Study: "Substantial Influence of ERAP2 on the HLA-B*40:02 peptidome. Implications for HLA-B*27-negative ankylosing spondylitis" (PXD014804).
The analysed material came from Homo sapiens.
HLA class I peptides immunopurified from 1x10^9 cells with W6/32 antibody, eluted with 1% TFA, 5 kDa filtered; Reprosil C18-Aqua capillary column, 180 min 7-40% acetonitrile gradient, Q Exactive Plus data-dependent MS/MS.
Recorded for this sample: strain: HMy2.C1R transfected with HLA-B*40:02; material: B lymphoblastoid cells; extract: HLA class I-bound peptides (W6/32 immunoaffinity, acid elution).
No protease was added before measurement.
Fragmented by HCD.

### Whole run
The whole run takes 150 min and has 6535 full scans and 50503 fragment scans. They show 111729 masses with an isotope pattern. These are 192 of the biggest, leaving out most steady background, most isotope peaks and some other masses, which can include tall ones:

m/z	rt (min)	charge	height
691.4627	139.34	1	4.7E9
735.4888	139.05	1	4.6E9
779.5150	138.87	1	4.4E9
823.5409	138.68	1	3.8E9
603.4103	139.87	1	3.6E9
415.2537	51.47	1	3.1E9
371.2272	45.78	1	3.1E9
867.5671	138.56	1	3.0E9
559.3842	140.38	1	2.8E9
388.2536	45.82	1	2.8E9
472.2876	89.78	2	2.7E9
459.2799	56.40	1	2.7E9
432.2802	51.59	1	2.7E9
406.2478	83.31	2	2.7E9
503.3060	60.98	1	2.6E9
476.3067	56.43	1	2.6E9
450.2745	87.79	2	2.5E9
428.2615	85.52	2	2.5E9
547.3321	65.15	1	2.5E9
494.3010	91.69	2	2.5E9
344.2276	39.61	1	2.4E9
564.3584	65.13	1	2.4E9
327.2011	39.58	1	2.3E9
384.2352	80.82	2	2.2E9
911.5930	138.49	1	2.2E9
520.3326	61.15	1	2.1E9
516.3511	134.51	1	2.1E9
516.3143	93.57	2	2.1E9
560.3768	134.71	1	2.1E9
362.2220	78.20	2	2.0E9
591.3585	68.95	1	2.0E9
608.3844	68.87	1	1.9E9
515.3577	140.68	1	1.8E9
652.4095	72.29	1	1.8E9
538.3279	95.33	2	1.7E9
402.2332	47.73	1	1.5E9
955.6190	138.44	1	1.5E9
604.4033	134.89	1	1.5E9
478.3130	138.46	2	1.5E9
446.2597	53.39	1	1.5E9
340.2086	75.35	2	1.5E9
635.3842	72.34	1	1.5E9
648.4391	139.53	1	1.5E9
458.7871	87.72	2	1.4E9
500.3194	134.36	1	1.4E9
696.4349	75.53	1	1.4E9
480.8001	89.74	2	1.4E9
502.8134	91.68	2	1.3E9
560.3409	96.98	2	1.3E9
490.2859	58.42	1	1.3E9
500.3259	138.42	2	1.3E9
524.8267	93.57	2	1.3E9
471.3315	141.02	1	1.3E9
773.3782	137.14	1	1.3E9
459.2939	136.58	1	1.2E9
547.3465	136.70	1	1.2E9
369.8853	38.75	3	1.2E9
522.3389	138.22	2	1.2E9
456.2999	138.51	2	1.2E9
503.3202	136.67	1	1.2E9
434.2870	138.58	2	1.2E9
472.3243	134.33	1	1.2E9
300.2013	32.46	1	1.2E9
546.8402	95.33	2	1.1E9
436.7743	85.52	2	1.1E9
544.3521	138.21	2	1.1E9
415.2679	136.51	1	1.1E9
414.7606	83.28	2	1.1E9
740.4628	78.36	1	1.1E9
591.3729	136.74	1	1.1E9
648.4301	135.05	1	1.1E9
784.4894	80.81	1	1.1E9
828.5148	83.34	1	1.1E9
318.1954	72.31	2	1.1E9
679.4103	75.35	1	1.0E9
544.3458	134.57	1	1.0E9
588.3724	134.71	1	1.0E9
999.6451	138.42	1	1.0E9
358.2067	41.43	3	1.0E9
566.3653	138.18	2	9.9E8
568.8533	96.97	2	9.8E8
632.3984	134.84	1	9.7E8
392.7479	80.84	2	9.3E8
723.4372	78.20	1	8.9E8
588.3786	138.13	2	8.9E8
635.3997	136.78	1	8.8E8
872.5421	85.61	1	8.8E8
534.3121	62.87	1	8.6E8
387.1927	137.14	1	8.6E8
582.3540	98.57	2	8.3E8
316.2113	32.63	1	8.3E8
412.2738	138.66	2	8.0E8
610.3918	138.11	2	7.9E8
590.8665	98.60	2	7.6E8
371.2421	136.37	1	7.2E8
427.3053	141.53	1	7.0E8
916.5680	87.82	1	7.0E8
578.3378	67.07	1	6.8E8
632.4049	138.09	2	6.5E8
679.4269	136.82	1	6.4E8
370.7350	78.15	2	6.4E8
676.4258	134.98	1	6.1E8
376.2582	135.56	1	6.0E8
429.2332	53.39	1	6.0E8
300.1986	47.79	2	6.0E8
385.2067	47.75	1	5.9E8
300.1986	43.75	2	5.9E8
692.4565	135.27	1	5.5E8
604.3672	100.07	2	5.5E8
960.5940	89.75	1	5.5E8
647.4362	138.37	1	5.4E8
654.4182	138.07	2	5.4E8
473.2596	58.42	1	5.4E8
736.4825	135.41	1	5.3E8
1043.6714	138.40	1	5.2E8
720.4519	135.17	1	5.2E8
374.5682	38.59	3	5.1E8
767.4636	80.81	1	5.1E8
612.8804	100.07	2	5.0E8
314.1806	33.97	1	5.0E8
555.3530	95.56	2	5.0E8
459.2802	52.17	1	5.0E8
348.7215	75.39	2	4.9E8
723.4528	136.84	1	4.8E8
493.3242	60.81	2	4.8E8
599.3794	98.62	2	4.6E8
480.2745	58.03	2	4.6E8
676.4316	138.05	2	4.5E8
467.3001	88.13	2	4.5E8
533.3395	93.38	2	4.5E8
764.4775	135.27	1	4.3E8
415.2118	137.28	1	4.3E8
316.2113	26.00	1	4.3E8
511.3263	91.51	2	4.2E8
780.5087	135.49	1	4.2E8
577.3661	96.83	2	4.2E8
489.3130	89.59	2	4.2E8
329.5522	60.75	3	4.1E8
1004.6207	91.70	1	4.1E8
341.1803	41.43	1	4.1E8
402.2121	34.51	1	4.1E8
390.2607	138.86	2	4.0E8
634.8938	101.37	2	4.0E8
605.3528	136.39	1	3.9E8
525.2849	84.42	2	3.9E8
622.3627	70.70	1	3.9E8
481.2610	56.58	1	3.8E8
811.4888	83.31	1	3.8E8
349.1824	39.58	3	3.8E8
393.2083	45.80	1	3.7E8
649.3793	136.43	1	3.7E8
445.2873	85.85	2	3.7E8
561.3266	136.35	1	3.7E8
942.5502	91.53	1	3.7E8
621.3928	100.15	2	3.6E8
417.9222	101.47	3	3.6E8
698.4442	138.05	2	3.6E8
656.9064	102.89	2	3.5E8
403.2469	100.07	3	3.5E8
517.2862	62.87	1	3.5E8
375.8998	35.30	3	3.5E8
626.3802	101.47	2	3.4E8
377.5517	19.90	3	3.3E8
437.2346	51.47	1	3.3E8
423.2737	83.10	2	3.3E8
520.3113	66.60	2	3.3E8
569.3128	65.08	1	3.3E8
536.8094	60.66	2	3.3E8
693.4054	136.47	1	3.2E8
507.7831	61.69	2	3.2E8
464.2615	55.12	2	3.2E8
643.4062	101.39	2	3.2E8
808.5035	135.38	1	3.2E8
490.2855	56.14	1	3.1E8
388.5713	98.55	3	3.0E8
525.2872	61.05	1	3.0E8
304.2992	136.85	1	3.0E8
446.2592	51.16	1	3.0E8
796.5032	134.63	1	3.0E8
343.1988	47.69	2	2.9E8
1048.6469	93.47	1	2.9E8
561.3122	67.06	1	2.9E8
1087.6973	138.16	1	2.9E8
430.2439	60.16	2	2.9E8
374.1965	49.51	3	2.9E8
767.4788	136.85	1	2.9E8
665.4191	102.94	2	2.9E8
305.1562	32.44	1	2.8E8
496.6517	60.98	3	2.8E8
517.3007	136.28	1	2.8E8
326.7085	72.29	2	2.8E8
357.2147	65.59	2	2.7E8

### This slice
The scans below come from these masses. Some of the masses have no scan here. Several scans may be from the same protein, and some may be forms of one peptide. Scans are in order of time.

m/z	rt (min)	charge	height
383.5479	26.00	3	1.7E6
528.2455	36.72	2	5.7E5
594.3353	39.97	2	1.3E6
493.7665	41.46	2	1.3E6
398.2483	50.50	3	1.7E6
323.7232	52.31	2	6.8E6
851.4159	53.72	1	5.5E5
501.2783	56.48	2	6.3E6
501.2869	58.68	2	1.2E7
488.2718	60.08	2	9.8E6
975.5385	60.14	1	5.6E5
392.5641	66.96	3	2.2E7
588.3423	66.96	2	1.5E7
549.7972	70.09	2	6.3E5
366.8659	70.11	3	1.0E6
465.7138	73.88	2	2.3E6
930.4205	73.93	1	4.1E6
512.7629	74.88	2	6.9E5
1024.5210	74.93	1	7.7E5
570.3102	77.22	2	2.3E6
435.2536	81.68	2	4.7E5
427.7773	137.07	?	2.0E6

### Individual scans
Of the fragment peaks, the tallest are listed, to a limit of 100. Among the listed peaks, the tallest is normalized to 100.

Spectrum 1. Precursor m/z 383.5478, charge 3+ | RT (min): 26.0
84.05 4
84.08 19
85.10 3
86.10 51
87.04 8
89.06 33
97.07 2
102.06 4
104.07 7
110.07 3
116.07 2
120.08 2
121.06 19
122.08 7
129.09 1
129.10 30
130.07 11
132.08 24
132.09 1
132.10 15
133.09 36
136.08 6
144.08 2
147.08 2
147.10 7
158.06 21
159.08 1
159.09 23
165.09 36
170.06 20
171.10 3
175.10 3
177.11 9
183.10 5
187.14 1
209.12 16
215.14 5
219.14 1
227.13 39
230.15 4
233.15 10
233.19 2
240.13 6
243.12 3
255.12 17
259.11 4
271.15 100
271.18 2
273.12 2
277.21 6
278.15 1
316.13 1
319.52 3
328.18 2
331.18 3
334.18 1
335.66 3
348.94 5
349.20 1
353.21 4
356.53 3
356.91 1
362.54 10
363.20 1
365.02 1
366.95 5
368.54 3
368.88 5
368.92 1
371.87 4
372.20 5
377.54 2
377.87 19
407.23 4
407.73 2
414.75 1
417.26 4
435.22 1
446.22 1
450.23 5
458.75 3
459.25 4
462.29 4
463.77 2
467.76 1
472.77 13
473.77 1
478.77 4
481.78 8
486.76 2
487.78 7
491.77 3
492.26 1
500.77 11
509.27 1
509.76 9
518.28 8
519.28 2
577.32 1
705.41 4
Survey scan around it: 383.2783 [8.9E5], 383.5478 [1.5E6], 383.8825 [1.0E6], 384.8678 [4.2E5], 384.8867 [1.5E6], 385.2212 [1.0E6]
Fragment ions: 132.10 -> y1+ +L | 233.15 -> y2+ +T | 462.29 -> y4+ +TK | 577.32 -> y5+ +D | 705.41 -> y6+ +K | 353.21 -> y6++ | 417.26 -> y7++ +K | 481.78 -> y8++ +E | 316.13 -> b2+ +WE | 458.75 -> b7++ | 509.27 -> b8++ +T | 215.14 -> y2-H2O+ | 472.77 -> y8-H2O++ | 278.15 -> b4-NH3++ | 335.66 -> b5-NH3++ | 450.23 -> b7-NH3++ | 500.77 -> b8-NH3++ | 377.54 -> prec-H2O+++ | 377.87 -> prec-NH3+++ | 446.22 -> internal-DTKT | 84.05 -> Imm-E-H2O | 84.08 -> Imm-K-NH3 | 86.10 -> Imm-L/I | 102.06 -> Imm-E | 159.09 -> Imm-W
What it could be:
  WEKKDTKTL, probability 0.99
Source protein: Intermembrane lipid transfer protein VPS13A (VPS13A, Q96RL7)

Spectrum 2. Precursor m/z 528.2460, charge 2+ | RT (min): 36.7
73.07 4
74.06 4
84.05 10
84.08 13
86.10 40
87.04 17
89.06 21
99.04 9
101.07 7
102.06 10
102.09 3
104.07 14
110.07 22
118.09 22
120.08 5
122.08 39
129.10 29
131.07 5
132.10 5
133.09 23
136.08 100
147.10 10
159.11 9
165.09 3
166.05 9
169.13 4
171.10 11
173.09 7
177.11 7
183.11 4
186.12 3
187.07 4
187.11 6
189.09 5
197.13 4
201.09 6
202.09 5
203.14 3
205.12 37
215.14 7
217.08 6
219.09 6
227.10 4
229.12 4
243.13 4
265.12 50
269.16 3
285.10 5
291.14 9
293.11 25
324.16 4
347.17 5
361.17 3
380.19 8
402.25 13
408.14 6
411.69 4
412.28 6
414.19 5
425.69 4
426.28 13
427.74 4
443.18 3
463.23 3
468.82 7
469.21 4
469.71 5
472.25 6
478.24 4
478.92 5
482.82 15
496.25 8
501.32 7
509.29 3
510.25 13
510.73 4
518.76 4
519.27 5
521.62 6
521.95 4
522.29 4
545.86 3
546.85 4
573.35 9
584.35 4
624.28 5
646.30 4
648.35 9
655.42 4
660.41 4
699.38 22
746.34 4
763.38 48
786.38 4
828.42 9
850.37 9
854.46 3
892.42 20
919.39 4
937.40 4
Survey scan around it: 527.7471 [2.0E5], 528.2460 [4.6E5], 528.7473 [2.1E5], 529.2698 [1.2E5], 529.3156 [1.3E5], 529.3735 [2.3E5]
Fragment ions: 118.09 -> y1+ +V | 402.25 -> y3+ +RQ | 501.32 -> y4+ +V | 648.35 -> y5+ +M(+15.99) | 763.38 -> y6+ +D | 892.42 -> y7+ +E | 293.11 -> b2+ +YE | 408.14 -> b3+ +D | 469.71 -> b7++ | 229.12 -> y2-NH3+ | 699.38 -> y6-CH4SO+ | 746.34 -> y6-NH3+ | 828.42 -> y7-CH4SO+ | 265.12 -> a2+ | 496.25 -> prec-CH4SO++ | 84.05 -> Imm-E-H2O | 101.07 -> Imm-Q | 102.06 -> Imm-E | 136.08 -> Imm-Y
What it could be:
  YEDM(+15.99)VRQV, probability 0.99
Source protein: Ferroptosis suppressor protein 1 (AIFM2, Q9BRQ8)

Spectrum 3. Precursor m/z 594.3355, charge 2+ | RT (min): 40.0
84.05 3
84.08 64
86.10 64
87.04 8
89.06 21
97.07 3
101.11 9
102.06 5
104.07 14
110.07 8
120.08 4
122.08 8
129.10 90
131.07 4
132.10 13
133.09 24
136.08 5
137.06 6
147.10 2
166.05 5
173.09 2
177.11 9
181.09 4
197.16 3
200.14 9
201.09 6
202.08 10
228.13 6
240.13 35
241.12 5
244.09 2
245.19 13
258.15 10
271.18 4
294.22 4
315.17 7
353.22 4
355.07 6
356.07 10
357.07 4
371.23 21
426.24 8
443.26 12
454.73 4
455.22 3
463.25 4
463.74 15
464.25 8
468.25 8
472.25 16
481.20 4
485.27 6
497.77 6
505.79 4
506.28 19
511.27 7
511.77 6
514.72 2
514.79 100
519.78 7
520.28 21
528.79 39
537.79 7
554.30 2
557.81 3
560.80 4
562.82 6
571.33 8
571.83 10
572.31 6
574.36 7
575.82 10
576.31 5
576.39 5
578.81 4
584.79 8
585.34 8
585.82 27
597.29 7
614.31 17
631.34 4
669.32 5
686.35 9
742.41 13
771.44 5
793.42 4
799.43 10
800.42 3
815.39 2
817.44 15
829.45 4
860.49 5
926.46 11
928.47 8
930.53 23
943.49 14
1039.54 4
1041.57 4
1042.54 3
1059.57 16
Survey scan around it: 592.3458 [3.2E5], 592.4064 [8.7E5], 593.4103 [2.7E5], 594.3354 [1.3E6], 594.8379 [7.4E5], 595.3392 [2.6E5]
Fragment ions: 132.10 -> y1+ +L | 245.19 -> y2+ +I | 574.36 -> y5+ +KSN | 817.44 -> y7+ +NE | 930.53 -> y8+ +I | 1059.57 -> y9+ +E | 258.15 -> b2+ +KE | 371.23 -> b3+ +I | 485.27 -> b4+ +N | 614.31 -> b5+ +E | 742.41 -> b6+ +K | 829.45 -> b7+ +S | 943.49 -> b8+ +N | 472.25 -> b8++ | 528.79 -> b9++ +I | 799.43 -> y7-H2O+ | 800.42 -> y7-NH3+ | 1041.57 -> y9-H2O+ | 1042.54 -> y9-NH3+ | 240.13 -> b2-H2O+ | 241.12 -> b2-NH3+ | 353.22 -> b3-H2O+ | 468.25 -> b4-NH3+ | 597.29 -> b5-NH3+ | 926.46 -> b8-NH3+ | 463.25 -> b8-H2O++ | 463.74 -> b8-NH3++ | 1039.54 -> b9-NH3+ | 519.78 -> b9-H2O++ | 520.28 -> b9-NH3++ | 101.11 -> a1+ | 585.34 -> prec-H2O++ | 585.82 -> prec-NH3++ | 200.14 -> internal-IN-CO | 202.08 -> internal-SN | 228.13 -> internal-IN | 244.09 -> internal-NE | 315.17 -> internal-SNI | 443.26 -> internal-KSNI | 84.05 -> Imm-E-H2O | 84.08 -> Imm-K-NH3 | 86.10 -> Imm-L/I | 102.06 -> Imm-E
What it could be:
  KEINEKSNIL, probability 0.99
Source protein: Structural maintenance of chromosomes protein 4 (SMC4, Q9NTJ3)

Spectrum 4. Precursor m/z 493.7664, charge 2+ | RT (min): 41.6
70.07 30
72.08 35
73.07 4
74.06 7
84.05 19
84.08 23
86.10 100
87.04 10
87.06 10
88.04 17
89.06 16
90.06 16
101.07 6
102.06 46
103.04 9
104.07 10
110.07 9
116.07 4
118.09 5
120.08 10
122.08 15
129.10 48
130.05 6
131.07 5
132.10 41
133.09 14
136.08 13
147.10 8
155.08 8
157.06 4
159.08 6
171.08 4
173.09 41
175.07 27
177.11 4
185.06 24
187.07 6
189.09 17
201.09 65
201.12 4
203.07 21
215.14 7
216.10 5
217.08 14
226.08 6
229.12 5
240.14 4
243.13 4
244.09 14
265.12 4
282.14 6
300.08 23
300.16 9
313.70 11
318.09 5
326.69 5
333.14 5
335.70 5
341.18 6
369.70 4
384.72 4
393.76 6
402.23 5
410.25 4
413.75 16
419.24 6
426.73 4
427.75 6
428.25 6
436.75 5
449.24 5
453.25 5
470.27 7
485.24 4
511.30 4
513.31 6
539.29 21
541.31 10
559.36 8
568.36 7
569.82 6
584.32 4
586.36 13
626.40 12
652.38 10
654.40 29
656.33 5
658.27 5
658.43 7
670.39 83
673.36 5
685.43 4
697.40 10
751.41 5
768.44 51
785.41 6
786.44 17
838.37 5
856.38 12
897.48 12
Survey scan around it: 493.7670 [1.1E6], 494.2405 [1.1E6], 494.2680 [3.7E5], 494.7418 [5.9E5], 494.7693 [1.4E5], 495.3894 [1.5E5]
Fragment ions: 90.06 -> y1+ +A | 333.14 -> y3+ +NE | 673.36 -> y6+ +RAI | 786.44 -> y7+ +I | 201.09 -> b2+ +AE | 470.27 -> b4+ +IR | 541.31 -> b5+ +A | 654.40 -> b6+ +I | 768.44 -> b7+ +N | 384.72 -> b7++ | 897.48 -> b8+ +E | 449.24 -> b8++ | 656.33 -> y6-NH3+ | 453.25 -> b4-NH3+ | 751.41 -> b7-NH3+ | 173.09 -> a2+ | 513.31 -> a5+ | 626.40 -> a6+ | 84.05 -> Imm-E-H2O | 86.10 -> Imm-L/I | 87.06 -> Imm-N | 102.06 -> Imm-E
What it could be:
  AEIRAINEA, probability 0.99
Source protein: Annexin A6 (ANXA6, P08133)

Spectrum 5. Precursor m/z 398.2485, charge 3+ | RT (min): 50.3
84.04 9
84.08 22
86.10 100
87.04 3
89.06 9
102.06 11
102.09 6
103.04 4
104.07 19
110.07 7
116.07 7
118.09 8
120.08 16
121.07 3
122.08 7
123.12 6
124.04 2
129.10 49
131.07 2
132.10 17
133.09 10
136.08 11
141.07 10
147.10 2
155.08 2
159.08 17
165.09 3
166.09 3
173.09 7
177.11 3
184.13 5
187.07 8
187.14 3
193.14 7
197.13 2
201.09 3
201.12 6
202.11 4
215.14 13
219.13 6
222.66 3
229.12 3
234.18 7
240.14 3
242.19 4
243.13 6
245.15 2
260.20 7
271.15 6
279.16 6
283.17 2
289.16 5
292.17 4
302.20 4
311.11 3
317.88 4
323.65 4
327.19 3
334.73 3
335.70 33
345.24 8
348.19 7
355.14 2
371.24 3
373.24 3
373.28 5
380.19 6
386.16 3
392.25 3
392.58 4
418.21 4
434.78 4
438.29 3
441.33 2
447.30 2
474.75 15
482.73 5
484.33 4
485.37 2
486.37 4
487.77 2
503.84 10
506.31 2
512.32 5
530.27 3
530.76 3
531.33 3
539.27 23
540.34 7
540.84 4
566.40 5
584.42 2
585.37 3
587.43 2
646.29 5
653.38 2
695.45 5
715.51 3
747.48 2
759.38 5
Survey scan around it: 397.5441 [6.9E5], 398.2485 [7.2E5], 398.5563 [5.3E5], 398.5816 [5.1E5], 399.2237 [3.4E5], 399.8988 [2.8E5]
Fragment ions: 132.10 -> y1+ +L | 260.20 -> y2+ +K | 373.28 -> y3+ +L | 187.14 -> y3++ | 486.37 -> y4+ +L | 715.51 -> y6+ +KT | 503.84 -> y8++ +YK | 187.07 -> b2+ +GE | 531.33 -> b9++ | 242.19 -> y2-H2O+ | 159.08 -> a2+ | 392.25 -> prec-H2O+++ | 84.04 -> Imm-E-H2O | 84.08 -> Imm-K-NH3 | 86.10 -> Imm-L/I | 102.06 -> Imm-E | 136.08 -> Imm-Y | 392.58 -> prec-H2O+++ M+1
What it could be:
  GEYKKTLLKL, probability 0.99
Source protein: Annexin A6 (ANXA6, P08133)

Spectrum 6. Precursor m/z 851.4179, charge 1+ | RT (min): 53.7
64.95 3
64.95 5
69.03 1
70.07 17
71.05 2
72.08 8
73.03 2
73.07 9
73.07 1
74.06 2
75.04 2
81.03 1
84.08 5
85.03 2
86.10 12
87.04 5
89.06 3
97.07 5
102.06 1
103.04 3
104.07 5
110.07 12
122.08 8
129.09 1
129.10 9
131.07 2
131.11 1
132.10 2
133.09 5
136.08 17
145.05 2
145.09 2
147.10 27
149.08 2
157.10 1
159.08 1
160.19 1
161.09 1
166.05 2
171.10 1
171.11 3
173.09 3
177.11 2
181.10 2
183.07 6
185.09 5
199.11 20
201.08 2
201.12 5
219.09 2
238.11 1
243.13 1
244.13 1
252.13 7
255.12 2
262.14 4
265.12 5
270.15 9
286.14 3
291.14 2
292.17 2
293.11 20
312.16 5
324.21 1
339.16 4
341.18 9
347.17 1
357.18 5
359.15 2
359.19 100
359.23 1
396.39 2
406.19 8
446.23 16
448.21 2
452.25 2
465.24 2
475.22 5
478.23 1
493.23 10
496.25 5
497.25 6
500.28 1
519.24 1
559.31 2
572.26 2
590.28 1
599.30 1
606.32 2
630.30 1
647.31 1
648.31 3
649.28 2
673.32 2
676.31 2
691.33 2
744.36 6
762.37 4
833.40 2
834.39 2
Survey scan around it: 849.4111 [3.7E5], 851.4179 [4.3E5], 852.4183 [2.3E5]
Fragment ions: 161.09 -> y2+ +AA | 262.14 -> y3+ +T | 359.19 -> y4+ +P | 446.23 -> y5+ +S | 559.31 -> y6+ +L | 293.11 -> b2+ +YE | 406.19 -> b3+ +L | 493.23 -> b4+ +S | 590.28 -> b5+ +P | 691.33 -> b6+ +T | 762.37 -> b7+ +A | 244.13 -> y3-H2O+ | 341.18 -> y4-H2O+ | 475.22 -> b4-H2O+ | 572.26 -> b5-H2O+ | 673.32 -> b6-H2O+ | 744.36 -> b7-H2O+ | 265.12 -> a2+ | 833.40 -> prec-H2O+ | 834.39 -> prec-NH3+ | 157.10 -> internal-SP-CO | 171.11 -> internal-PT-CO | 173.09 -> internal-TA | 181.10 -> internal-PT-H2O | 185.09 -> internal-SP | 199.11 -> internal-PT | 201.12 -> internal-LS | 252.13 -> internal-PTA-H2O | 270.15 -> internal-PTA | 286.14 -> internal-SPT | 357.18 -> internal-SPTA | 70.07 -> Imm-P | 74.06 -> Imm-T | 86.10 -> Imm-L/I | 102.06 -> Imm-E | 136.08 -> Imm-Y
What it could be:
  YELSPTAA, probability 0.99
Source protein: Proteasome subunit beta type-2 (PSMB2, P49721)

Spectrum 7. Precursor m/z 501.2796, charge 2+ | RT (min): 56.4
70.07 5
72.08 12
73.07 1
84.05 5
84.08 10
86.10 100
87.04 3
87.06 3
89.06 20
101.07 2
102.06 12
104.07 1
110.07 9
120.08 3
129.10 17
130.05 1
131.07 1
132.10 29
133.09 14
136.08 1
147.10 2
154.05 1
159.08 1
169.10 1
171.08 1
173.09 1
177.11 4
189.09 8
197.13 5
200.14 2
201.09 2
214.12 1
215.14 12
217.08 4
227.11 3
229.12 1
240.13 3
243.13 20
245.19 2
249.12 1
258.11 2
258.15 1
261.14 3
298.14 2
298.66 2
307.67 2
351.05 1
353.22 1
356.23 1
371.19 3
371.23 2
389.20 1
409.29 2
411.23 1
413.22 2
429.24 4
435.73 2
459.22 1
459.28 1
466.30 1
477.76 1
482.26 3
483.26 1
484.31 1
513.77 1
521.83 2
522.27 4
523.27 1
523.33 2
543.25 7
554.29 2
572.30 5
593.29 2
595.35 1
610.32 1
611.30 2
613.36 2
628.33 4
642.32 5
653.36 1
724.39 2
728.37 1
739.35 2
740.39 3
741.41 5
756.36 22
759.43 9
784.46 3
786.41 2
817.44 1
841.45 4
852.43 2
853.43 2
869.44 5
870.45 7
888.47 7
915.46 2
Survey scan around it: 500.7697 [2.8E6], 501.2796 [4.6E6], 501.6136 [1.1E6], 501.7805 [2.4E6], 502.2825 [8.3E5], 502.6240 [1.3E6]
Fragment ions: 132.10 -> y1+ +L | 261.14 -> y2+ +E | 389.20 -> y3+ +Q | 759.43 -> y6+ +KLE | 888.47 -> y7+ +E | 243.13 -> b2+ +IE | 371.23 -> b3+ +K | 484.31 -> b4+ +L | 613.36 -> b5+ +E | 741.41 -> b6+ +Q | 870.45 -> b7+ +E | 435.73 -> b7++ | 353.22 -> b3-H2O+ | 466.30 -> b4-H2O+ | 595.35 -> b5-H2O+ | 724.39 -> b6-NH3+ | 853.43 -> b7-NH3+ | 215.14 -> a2+ | 240.13 -> internal-EK-H2O | 258.11 -> internal-EQ | 258.15 -> internal-EK | 84.05 -> Imm-E-H2O | 84.08 -> Imm-K-NH3 | 86.10 -> Imm-L/I | 101.07 -> Imm-Q | 102.06 -> Imm-E
What it could be:
  IEKLEQEL, probability 0.99
Source protein: Centromere protein F (CENPF, P49454)

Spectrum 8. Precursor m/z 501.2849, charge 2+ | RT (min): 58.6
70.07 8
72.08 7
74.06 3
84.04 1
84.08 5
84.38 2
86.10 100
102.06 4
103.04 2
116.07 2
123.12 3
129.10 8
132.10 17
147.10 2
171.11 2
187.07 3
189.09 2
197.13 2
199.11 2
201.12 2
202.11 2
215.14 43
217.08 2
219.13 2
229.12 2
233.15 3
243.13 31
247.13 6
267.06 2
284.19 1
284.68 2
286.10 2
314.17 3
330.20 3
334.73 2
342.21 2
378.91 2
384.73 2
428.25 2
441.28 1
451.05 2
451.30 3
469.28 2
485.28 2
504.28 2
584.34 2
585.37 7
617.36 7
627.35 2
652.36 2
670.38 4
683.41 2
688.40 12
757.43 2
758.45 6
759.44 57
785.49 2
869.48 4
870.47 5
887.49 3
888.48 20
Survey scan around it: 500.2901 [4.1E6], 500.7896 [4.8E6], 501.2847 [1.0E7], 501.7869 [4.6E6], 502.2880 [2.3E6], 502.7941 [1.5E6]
Fragment ions: 132.10 -> y1+ +L | 219.13 -> y2+ +S | 504.28 -> y4+ +RE | 617.36 -> y5+ +L | 688.40 -> y6+ +A | 759.44 -> y7+ +A | 888.48 -> y8+ +E | 243.13 -> b2+ +IE | 314.17 -> b3+ +A | 870.47 -> b8+ | 201.12 -> y2-H2O+ | 215.14 -> a2+ | 189.09 -> internal-ES-CO | 217.08 -> internal-ES | 84.04 -> Imm-E-H2O | 86.10 -> Imm-L/I | 102.06 -> Imm-E
What it could be:
  IEAALRESL, probability 0.99
Source protein: G1/S-specific cyclin-D3 (CCND3, P30281)

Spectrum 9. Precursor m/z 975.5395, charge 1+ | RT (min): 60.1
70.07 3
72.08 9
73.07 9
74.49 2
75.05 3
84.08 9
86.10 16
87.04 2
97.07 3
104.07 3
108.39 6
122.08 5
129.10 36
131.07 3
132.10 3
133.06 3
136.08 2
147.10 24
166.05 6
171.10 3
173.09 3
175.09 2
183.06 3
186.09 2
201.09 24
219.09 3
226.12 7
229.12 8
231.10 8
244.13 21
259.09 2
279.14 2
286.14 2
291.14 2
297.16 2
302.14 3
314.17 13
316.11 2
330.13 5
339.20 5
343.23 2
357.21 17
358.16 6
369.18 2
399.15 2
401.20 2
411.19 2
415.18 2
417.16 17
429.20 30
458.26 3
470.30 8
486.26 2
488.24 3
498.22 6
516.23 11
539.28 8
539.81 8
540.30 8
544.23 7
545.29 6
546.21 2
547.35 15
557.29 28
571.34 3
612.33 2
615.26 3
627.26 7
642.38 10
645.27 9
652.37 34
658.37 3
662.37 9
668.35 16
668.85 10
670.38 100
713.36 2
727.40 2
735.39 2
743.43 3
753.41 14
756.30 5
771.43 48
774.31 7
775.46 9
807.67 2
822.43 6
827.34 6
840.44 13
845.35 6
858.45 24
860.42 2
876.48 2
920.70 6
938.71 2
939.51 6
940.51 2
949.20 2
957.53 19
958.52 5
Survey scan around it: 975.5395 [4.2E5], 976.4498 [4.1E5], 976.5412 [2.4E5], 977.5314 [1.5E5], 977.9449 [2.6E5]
Fragment ions: 547.35 -> y5+ | 662.37 -> y6+ +D | 775.46 -> y7+ +L | 201.09 -> b2+ +AE | 314.17 -> b3+ +L | 429.20 -> b4+ +D | 557.29 -> b5+ +K | 670.38 -> b6+ +L | 771.43 -> b7+ +T | 858.45 -> b8+ +S | 411.19 -> b4-H2O+ | 539.28 -> b5-H2O+ | 652.37 -> b6-H2O+ | 753.41 -> b7-H2O+ | 840.44 -> b8-H2O+ | 173.09 -> a2+ | 401.20 -> a4+ | 642.38 -> a6+ | 743.43 -> a7+ | 957.53 -> prec-H2O+ | 958.52 -> prec-NH3+ | 229.12 -> internal-LD | 244.13 -> internal-DK | 343.23 -> internal-KLT | 357.21 -> internal-LDK | 358.16 -> internal-ELD | 458.26 -> internal-DKLT | 470.30 -> internal-LDKL | 486.26 -> internal-ELDK | 72.08 -> Imm-V | 84.08 -> Imm-K-NH3 | 86.10 -> Imm-L/I
What it could be:
  AELDKLTSV, probability 0.99
Source protein: Centromere protein F (CENPF, P49454)

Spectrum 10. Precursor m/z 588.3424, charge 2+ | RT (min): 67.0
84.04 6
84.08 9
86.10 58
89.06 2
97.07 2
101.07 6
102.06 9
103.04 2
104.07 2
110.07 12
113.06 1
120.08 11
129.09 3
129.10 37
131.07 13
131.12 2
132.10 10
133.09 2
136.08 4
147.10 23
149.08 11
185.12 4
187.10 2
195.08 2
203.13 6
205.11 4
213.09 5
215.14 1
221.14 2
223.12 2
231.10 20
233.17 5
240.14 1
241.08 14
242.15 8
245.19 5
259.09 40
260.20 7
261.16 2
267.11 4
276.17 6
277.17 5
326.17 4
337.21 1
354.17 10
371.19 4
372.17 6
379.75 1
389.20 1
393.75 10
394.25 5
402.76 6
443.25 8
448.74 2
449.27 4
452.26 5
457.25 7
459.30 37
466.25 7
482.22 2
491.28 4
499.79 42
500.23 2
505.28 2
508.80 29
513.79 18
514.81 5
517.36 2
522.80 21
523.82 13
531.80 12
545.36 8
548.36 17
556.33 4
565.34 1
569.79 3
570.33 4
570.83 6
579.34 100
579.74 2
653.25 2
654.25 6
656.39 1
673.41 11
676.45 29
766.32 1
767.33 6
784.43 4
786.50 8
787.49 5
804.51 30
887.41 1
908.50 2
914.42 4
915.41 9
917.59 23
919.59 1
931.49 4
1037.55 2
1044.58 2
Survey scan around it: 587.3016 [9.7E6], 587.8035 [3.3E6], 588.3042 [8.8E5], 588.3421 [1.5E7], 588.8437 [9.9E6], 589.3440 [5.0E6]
Fragment ions: 132.10 -> y1+ +L | 245.19 -> y2+ +I | 548.36 -> y4+ +RF | 676.45 -> y5+ +K | 804.51 -> y6+ +Q | 402.76 -> y6++ | 917.59 -> y7+ +L | 459.30 -> y7++ | 523.82 -> y8++ +E | 259.09 -> b2+ +EE | 372.17 -> b3+ +L | 500.23 -> b4+ +Q | 784.43 -> b6+ +KR | 931.49 -> b7+ +F | 466.25 -> b7++ | 1044.58 -> b8+ +I | 522.80 -> b8++ | 787.49 -> y6-NH3+ | 514.81 -> y8-H2O++ | 241.08 -> b2-H2O+ | 354.17 -> b3-H2O+ | 482.22 -> b4-H2O+ | 457.25 -> b7-H2O++ | 513.79 -> b8-H2O++ | 102.06 -> a1+ | 231.10 -> a2+ | 579.34 -> prec-H2O++ | 233.17 -> internal-FI-CO | 242.15 -> internal-LQ | 261.16 -> internal-FI | 371.19 -> internal-ELQ | 545.36 -> internal-KRFI | 84.04 -> Imm-E-H2O | 84.08 -> Imm-K-NH3 | 86.10 -> Imm-L/I | 101.07 -> Imm-Q | 120.08 -> Imm-F
What it could be:
  EELQKRFIL, probability 0.99
Source protein: Proteasome subunit beta type-2 (PSMB2, P49721)

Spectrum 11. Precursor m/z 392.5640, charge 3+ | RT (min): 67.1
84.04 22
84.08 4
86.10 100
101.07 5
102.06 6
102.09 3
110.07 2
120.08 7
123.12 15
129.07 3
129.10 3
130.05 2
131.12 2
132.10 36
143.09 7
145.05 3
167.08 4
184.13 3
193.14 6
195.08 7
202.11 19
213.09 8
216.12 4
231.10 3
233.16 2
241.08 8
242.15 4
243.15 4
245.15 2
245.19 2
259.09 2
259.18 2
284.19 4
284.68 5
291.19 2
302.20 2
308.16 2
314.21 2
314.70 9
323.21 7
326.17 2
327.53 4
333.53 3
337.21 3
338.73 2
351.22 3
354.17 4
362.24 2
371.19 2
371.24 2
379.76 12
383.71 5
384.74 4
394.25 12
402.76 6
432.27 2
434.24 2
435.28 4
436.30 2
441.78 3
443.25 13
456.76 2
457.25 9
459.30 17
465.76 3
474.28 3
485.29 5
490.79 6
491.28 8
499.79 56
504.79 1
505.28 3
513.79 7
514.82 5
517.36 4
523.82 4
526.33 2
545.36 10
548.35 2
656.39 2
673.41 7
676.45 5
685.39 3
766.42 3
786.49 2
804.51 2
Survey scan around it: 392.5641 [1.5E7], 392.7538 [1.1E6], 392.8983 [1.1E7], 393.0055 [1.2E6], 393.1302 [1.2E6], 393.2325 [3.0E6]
The same neutral mass as scan 10, in a different charge state and at about the same time. Recurring here: that scan's y1+, y2+, y4+, y5+, y6+, y6++, y7++ and y8++.
Fragment ions: 132.10 -> y1+ +L | 245.19 -> y2+ +I | 548.35 -> y4+ +RF | 676.45 -> y5+ +K | 338.73 -> y5++ | 804.51 -> y6+ +Q | 402.76 -> y6++ | 459.30 -> y7++ +L | 523.82 -> y8++ +E | 259.09 -> b2+ +EE | 394.25 -> y6-NH3++ | 514.82 -> y8-H2O++ | 241.08 -> b2-H2O+ | 354.17 -> b3-H2O+ | 766.42 -> b6-H2O+ | 383.71 -> b6-H2O++ | 457.25 -> b7-H2O++ | 513.79 -> b8-H2O++ | 102.06 -> a1+ | 231.10 -> a2+ | 242.15 -> internal-LQ | 371.19 -> internal-ELQ | 432.27 -> internal-KRF | 545.36 -> internal-KRFI | 84.04 -> Imm-E-H2O | 84.08 -> Imm-K-NH3 | 86.10 -> Imm-L/I | 101.07 -> Imm-Q | 120.08 -> Imm-F
What it could be:
  EELQKRFIL, probability 0.99
Source protein: Proteasome subunit beta type-2 (PSMB2, P49721)

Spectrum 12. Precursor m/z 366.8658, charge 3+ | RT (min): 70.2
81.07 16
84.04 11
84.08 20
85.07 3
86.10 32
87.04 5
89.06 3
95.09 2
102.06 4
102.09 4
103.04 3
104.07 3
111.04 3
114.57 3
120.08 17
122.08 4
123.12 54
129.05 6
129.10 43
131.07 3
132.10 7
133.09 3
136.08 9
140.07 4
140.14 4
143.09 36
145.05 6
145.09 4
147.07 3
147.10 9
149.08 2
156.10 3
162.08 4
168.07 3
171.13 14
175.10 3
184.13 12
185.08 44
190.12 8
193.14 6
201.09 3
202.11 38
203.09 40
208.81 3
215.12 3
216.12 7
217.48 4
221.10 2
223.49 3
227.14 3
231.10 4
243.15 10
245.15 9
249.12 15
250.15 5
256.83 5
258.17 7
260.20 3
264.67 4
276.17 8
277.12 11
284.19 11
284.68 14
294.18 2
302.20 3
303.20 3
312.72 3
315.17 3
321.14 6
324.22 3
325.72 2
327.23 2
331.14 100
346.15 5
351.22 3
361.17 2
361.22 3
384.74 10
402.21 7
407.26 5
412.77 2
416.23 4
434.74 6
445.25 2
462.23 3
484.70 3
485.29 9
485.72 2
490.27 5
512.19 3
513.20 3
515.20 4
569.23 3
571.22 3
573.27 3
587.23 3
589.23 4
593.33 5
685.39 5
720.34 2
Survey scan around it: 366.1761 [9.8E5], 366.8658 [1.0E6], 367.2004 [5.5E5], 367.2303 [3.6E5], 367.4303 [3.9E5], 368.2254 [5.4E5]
Fragment ions: 132.10 -> y1+ +L | 260.20 -> y2+ +K | 407.26 -> y3+ +F | 593.33 -> y5+ +AD | 361.22 -> y6++ +K | 434.74 -> y7++ +F | 231.10 -> b2+ +TE | 490.27 -> y8-H2O++ | 84.04 -> Imm-E-H2O | 84.08 -> Imm-K-NH3 | 86.10 -> Imm-L/I | 102.06 -> Imm-E | 120.08 -> Imm-F
What it could be:
  TEFKADFKL, probability 0.90
Source protein: Bromodomain-containing protein 9 (BRD9, Q9H8M2)

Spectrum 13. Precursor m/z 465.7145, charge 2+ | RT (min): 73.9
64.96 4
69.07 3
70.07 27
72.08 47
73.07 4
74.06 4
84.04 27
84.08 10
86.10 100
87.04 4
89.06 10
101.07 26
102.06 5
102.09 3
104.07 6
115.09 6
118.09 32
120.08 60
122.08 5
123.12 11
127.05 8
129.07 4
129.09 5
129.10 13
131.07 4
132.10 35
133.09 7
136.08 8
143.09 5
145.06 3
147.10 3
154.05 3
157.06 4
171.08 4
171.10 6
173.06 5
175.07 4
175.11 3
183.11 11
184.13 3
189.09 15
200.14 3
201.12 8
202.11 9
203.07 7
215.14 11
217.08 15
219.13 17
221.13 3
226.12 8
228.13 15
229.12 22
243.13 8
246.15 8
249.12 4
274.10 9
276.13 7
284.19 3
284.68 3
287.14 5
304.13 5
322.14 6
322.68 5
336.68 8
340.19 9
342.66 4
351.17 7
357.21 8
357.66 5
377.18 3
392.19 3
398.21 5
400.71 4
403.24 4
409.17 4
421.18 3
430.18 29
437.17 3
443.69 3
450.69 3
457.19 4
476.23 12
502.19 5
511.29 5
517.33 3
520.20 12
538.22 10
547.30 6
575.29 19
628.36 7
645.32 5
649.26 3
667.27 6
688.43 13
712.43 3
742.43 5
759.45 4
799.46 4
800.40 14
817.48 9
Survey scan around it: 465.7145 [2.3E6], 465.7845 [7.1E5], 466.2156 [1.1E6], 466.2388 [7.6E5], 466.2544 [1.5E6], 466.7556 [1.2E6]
Fragment ions: 118.09 -> y1+ +V | 246.15 -> y2+ +Q | 217.08 -> b2+ +SE | 274.10 -> b3+ +G | 437.17 -> b4+ +Y | 538.22 -> b5+ +T | 228.13 -> y2-H2O+ | 229.12 -> y2-NH3+ | 520.20 -> b5-H2O+ | 667.27 -> b6-H2O+ | 189.09 -> a2+ | 409.17 -> a4+ | 304.13 -> internal-GYT-H2O | 322.14 -> internal-GYT | 377.18 -> internal-TFQ | 72.08 -> Imm-V | 74.06 -> Imm-T | 84.04 -> Imm-E-H2O | 101.07 -> Imm-Q | 102.06 -> Imm-E | 120.08 -> Imm-F | 136.08 -> Imm-Y
What it could be:
  SEGYTFQV, probability 0.99
Source protein: Importin subunit alpha-1 (KPNA2, P52292)
Likely also present: IELRVTSL/2 at m/z 465.78, with 132.10 -> y1+ | 219.13 -> y2+ | 243.13 -> b2+ | 688.43 -> y6+ | 712.43 -> b6+ | 799.46 -> b7+ | 817.48 -> y7+

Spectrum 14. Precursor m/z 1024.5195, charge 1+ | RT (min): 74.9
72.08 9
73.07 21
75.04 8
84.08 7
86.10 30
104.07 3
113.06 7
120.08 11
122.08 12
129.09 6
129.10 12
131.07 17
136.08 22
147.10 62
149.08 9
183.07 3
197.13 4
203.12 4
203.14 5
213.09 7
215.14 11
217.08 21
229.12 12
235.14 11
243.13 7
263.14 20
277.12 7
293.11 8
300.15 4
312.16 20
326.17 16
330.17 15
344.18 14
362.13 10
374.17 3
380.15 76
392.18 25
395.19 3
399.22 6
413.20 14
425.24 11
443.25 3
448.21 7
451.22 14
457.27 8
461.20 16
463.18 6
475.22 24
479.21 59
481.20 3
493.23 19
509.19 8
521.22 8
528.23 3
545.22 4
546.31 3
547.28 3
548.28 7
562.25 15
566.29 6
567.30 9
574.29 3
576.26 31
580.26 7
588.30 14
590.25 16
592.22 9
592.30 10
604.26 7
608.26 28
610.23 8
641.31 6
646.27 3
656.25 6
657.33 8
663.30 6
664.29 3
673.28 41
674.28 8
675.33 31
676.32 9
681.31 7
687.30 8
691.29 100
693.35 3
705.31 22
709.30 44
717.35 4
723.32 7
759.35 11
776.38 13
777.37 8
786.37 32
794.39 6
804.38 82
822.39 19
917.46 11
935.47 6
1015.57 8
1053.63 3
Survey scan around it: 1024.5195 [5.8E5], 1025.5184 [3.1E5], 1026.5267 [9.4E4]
Fragment ions: 203.14 -> y2+ +IA | 546.31 -> y5+ +ETI | 217.08 -> b2+ +SE | 380.15 -> b3+ +Y | 479.21 -> b4+ +V | 608.26 -> b5+ +E | 709.30 -> b6+ +T | 822.39 -> b7+ +I | 935.47 -> b8+ +I | 461.20 -> b4-H2O+ | 590.25 -> b5-H2O+ | 691.29 -> b6-H2O+ | 804.38 -> b7-H2O+ | 917.46 -> b8-H2O+ | 451.22 -> a4+ | 580.26 -> a5+ | 681.31 -> a6+ | 794.39 -> a7+ | 312.16 -> internal-VET-H2O | 326.17 -> internal-ETI-H2O | 330.17 -> internal-VET | 344.18 -> internal-ETI | 374.17 -> internal-EYV-H2O | 392.18 -> internal-EYV | 443.25 -> internal-VETI | 457.27 -> internal-ETII | 493.23 -> internal-YVET | 521.22 -> internal-EYVE | 72.08 -> Imm-V | 86.10 -> Imm-L/I | 136.08 -> Imm-Y
What it could be:
  SEYVETIIA, probability 0.99
Source protein: 26S proteasome non-ATPase regulatory subunit 1 (PSMD1, Q99460)

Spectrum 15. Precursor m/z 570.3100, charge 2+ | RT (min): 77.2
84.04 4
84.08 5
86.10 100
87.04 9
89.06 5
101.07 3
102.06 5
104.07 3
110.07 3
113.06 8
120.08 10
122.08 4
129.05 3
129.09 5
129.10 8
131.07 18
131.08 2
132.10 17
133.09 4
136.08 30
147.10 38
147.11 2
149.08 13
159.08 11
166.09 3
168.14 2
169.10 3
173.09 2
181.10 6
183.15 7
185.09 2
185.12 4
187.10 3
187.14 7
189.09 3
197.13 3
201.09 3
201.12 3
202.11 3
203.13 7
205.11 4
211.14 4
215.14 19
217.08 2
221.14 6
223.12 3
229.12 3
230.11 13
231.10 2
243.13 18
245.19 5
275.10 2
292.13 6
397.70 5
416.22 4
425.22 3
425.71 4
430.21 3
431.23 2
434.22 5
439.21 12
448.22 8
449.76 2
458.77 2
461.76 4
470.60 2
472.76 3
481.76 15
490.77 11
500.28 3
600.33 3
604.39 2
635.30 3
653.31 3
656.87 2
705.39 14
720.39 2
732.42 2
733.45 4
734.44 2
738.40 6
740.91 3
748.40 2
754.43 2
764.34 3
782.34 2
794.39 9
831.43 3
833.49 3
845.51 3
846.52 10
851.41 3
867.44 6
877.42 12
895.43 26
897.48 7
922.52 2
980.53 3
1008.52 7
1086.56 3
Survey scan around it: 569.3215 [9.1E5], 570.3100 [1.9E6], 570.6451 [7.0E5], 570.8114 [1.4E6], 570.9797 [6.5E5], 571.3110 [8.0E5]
Fragment ions: 132.10 -> y1+ +L | 245.19 -> y2+ +I | 897.48 -> y7+ | 243.13 -> b2+ +LE | 500.28 -> b4+ +TR | 794.39 -> b6+ +FM(+15.99) | 397.70 -> b6++ | 895.43 -> b7+ +T | 448.22 -> b7++ | 1008.52 -> b8+ +I | 833.49 -> y7-CH4SO+ | 831.43 -> b7-CH4SO+ | 877.42 -> b7-H2O+ | 439.21 -> b7-H2O++ | 215.14 -> a2+ | 867.44 -> a7+ | 980.53 -> a8+ | 84.04 -> Imm-E-H2O | 86.10 -> Imm-L/I | 102.06 -> Imm-E | 120.08 -> Imm-F
What it could be:
  LETRFM(+15.99)TIL, probability 0.99
Source protein: Annexin A6 (ANXA6, P08133)

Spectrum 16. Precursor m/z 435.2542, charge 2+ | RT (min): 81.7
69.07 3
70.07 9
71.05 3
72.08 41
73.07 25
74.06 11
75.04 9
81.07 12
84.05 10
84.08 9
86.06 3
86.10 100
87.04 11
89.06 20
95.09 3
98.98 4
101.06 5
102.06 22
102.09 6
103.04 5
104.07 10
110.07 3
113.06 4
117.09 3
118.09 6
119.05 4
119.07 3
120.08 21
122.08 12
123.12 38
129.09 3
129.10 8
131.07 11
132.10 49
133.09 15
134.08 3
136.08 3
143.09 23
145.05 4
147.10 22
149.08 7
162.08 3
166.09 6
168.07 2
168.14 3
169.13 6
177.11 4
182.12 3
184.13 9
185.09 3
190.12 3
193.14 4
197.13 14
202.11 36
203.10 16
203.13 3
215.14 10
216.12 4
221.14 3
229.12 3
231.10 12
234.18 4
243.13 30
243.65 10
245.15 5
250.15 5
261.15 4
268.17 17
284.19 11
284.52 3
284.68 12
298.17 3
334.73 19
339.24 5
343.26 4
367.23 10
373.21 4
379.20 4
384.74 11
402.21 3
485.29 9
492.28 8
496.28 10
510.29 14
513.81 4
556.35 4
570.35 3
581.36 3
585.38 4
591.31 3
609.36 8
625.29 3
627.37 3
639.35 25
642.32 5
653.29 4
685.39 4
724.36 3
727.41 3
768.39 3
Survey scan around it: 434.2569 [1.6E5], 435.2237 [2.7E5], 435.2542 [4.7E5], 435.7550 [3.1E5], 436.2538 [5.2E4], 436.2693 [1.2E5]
Fragment ions: 132.10 -> y1+ +I | 261.15 -> y2+ +E | 268.17 -> b3+ +LPG | 510.29 -> b5+ +EI | 609.36 -> b6+ +V | 243.13 -> y2-H2O+ | 250.15 -> b3-H2O+ | 379.20 -> b4-H2O+ | 492.28 -> b5-H2O+ | 581.36 -> a6+ | 496.28 -> internal-PGEIV | 70.07 -> Imm-P | 72.08 -> Imm-V | 84.05 -> Imm-E-H2O | 86.10 -> Imm-L/I | 102.06 -> Imm-E
What it could be:
  LPGEIVEI, probability 0.60

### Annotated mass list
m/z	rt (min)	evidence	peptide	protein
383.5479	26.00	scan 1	WEKKDTKTL	VPS13A
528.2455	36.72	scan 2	YEDM(+15.99)VRQV	AIFM2
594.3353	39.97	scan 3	KEINEKSNIL	SMC4
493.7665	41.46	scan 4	AEIRAINEA	ANXA6
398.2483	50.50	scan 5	GEYKKTLLKL	ANXA6
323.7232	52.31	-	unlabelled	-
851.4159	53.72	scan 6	YELSPTAA	PSMB2
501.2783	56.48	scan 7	IEKLEQEL	CENPF
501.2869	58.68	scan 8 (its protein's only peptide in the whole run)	IEAALRESL	CCND3 (rests on one peptide)
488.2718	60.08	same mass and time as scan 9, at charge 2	AELDKLTSV	CENPF
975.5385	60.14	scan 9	AELDKLTSV	CENPF
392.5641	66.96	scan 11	EELQKRFIL	PSMB2
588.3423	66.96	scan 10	EELQKRFIL	PSMB2
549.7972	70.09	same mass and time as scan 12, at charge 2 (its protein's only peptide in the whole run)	TEFKADFKL	BRD9 (rests on one peptide)
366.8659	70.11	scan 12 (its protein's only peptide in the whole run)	TEFKADFKL	BRD9 (rests on one peptide)
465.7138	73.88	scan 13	SEGYTFQV	KPNA2
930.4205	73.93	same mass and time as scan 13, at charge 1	SEGYTFQV	KPNA2
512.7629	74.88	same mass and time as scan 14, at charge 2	SEYVETIIA	PSMD1
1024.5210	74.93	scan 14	SEYVETIIA	PSMD1
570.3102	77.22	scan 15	LETRFM(+15.99)TIL	ANXA6
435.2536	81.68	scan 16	LPGEIVEI (uncertain)	-
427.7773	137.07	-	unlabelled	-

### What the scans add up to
- Scans 4, 5 and 15: 3 peptides of Annexin A6 (ANXA6, P08133). These scans cover residues 311-320, 468-476 and 543-551 of its 673 residues.
- Scans 6, 10 and 11: 2 peptides of Proteasome subunit beta type-2 (PSMB2, P49721). These scans cover residues 73-80 and 165-173 of its 201 residues.
- Scans 7 and 9: 2 peptides of Centromere protein F (CENPF, P49454). These scans cover residues 111-118 and 437-445 of its 3114 residues.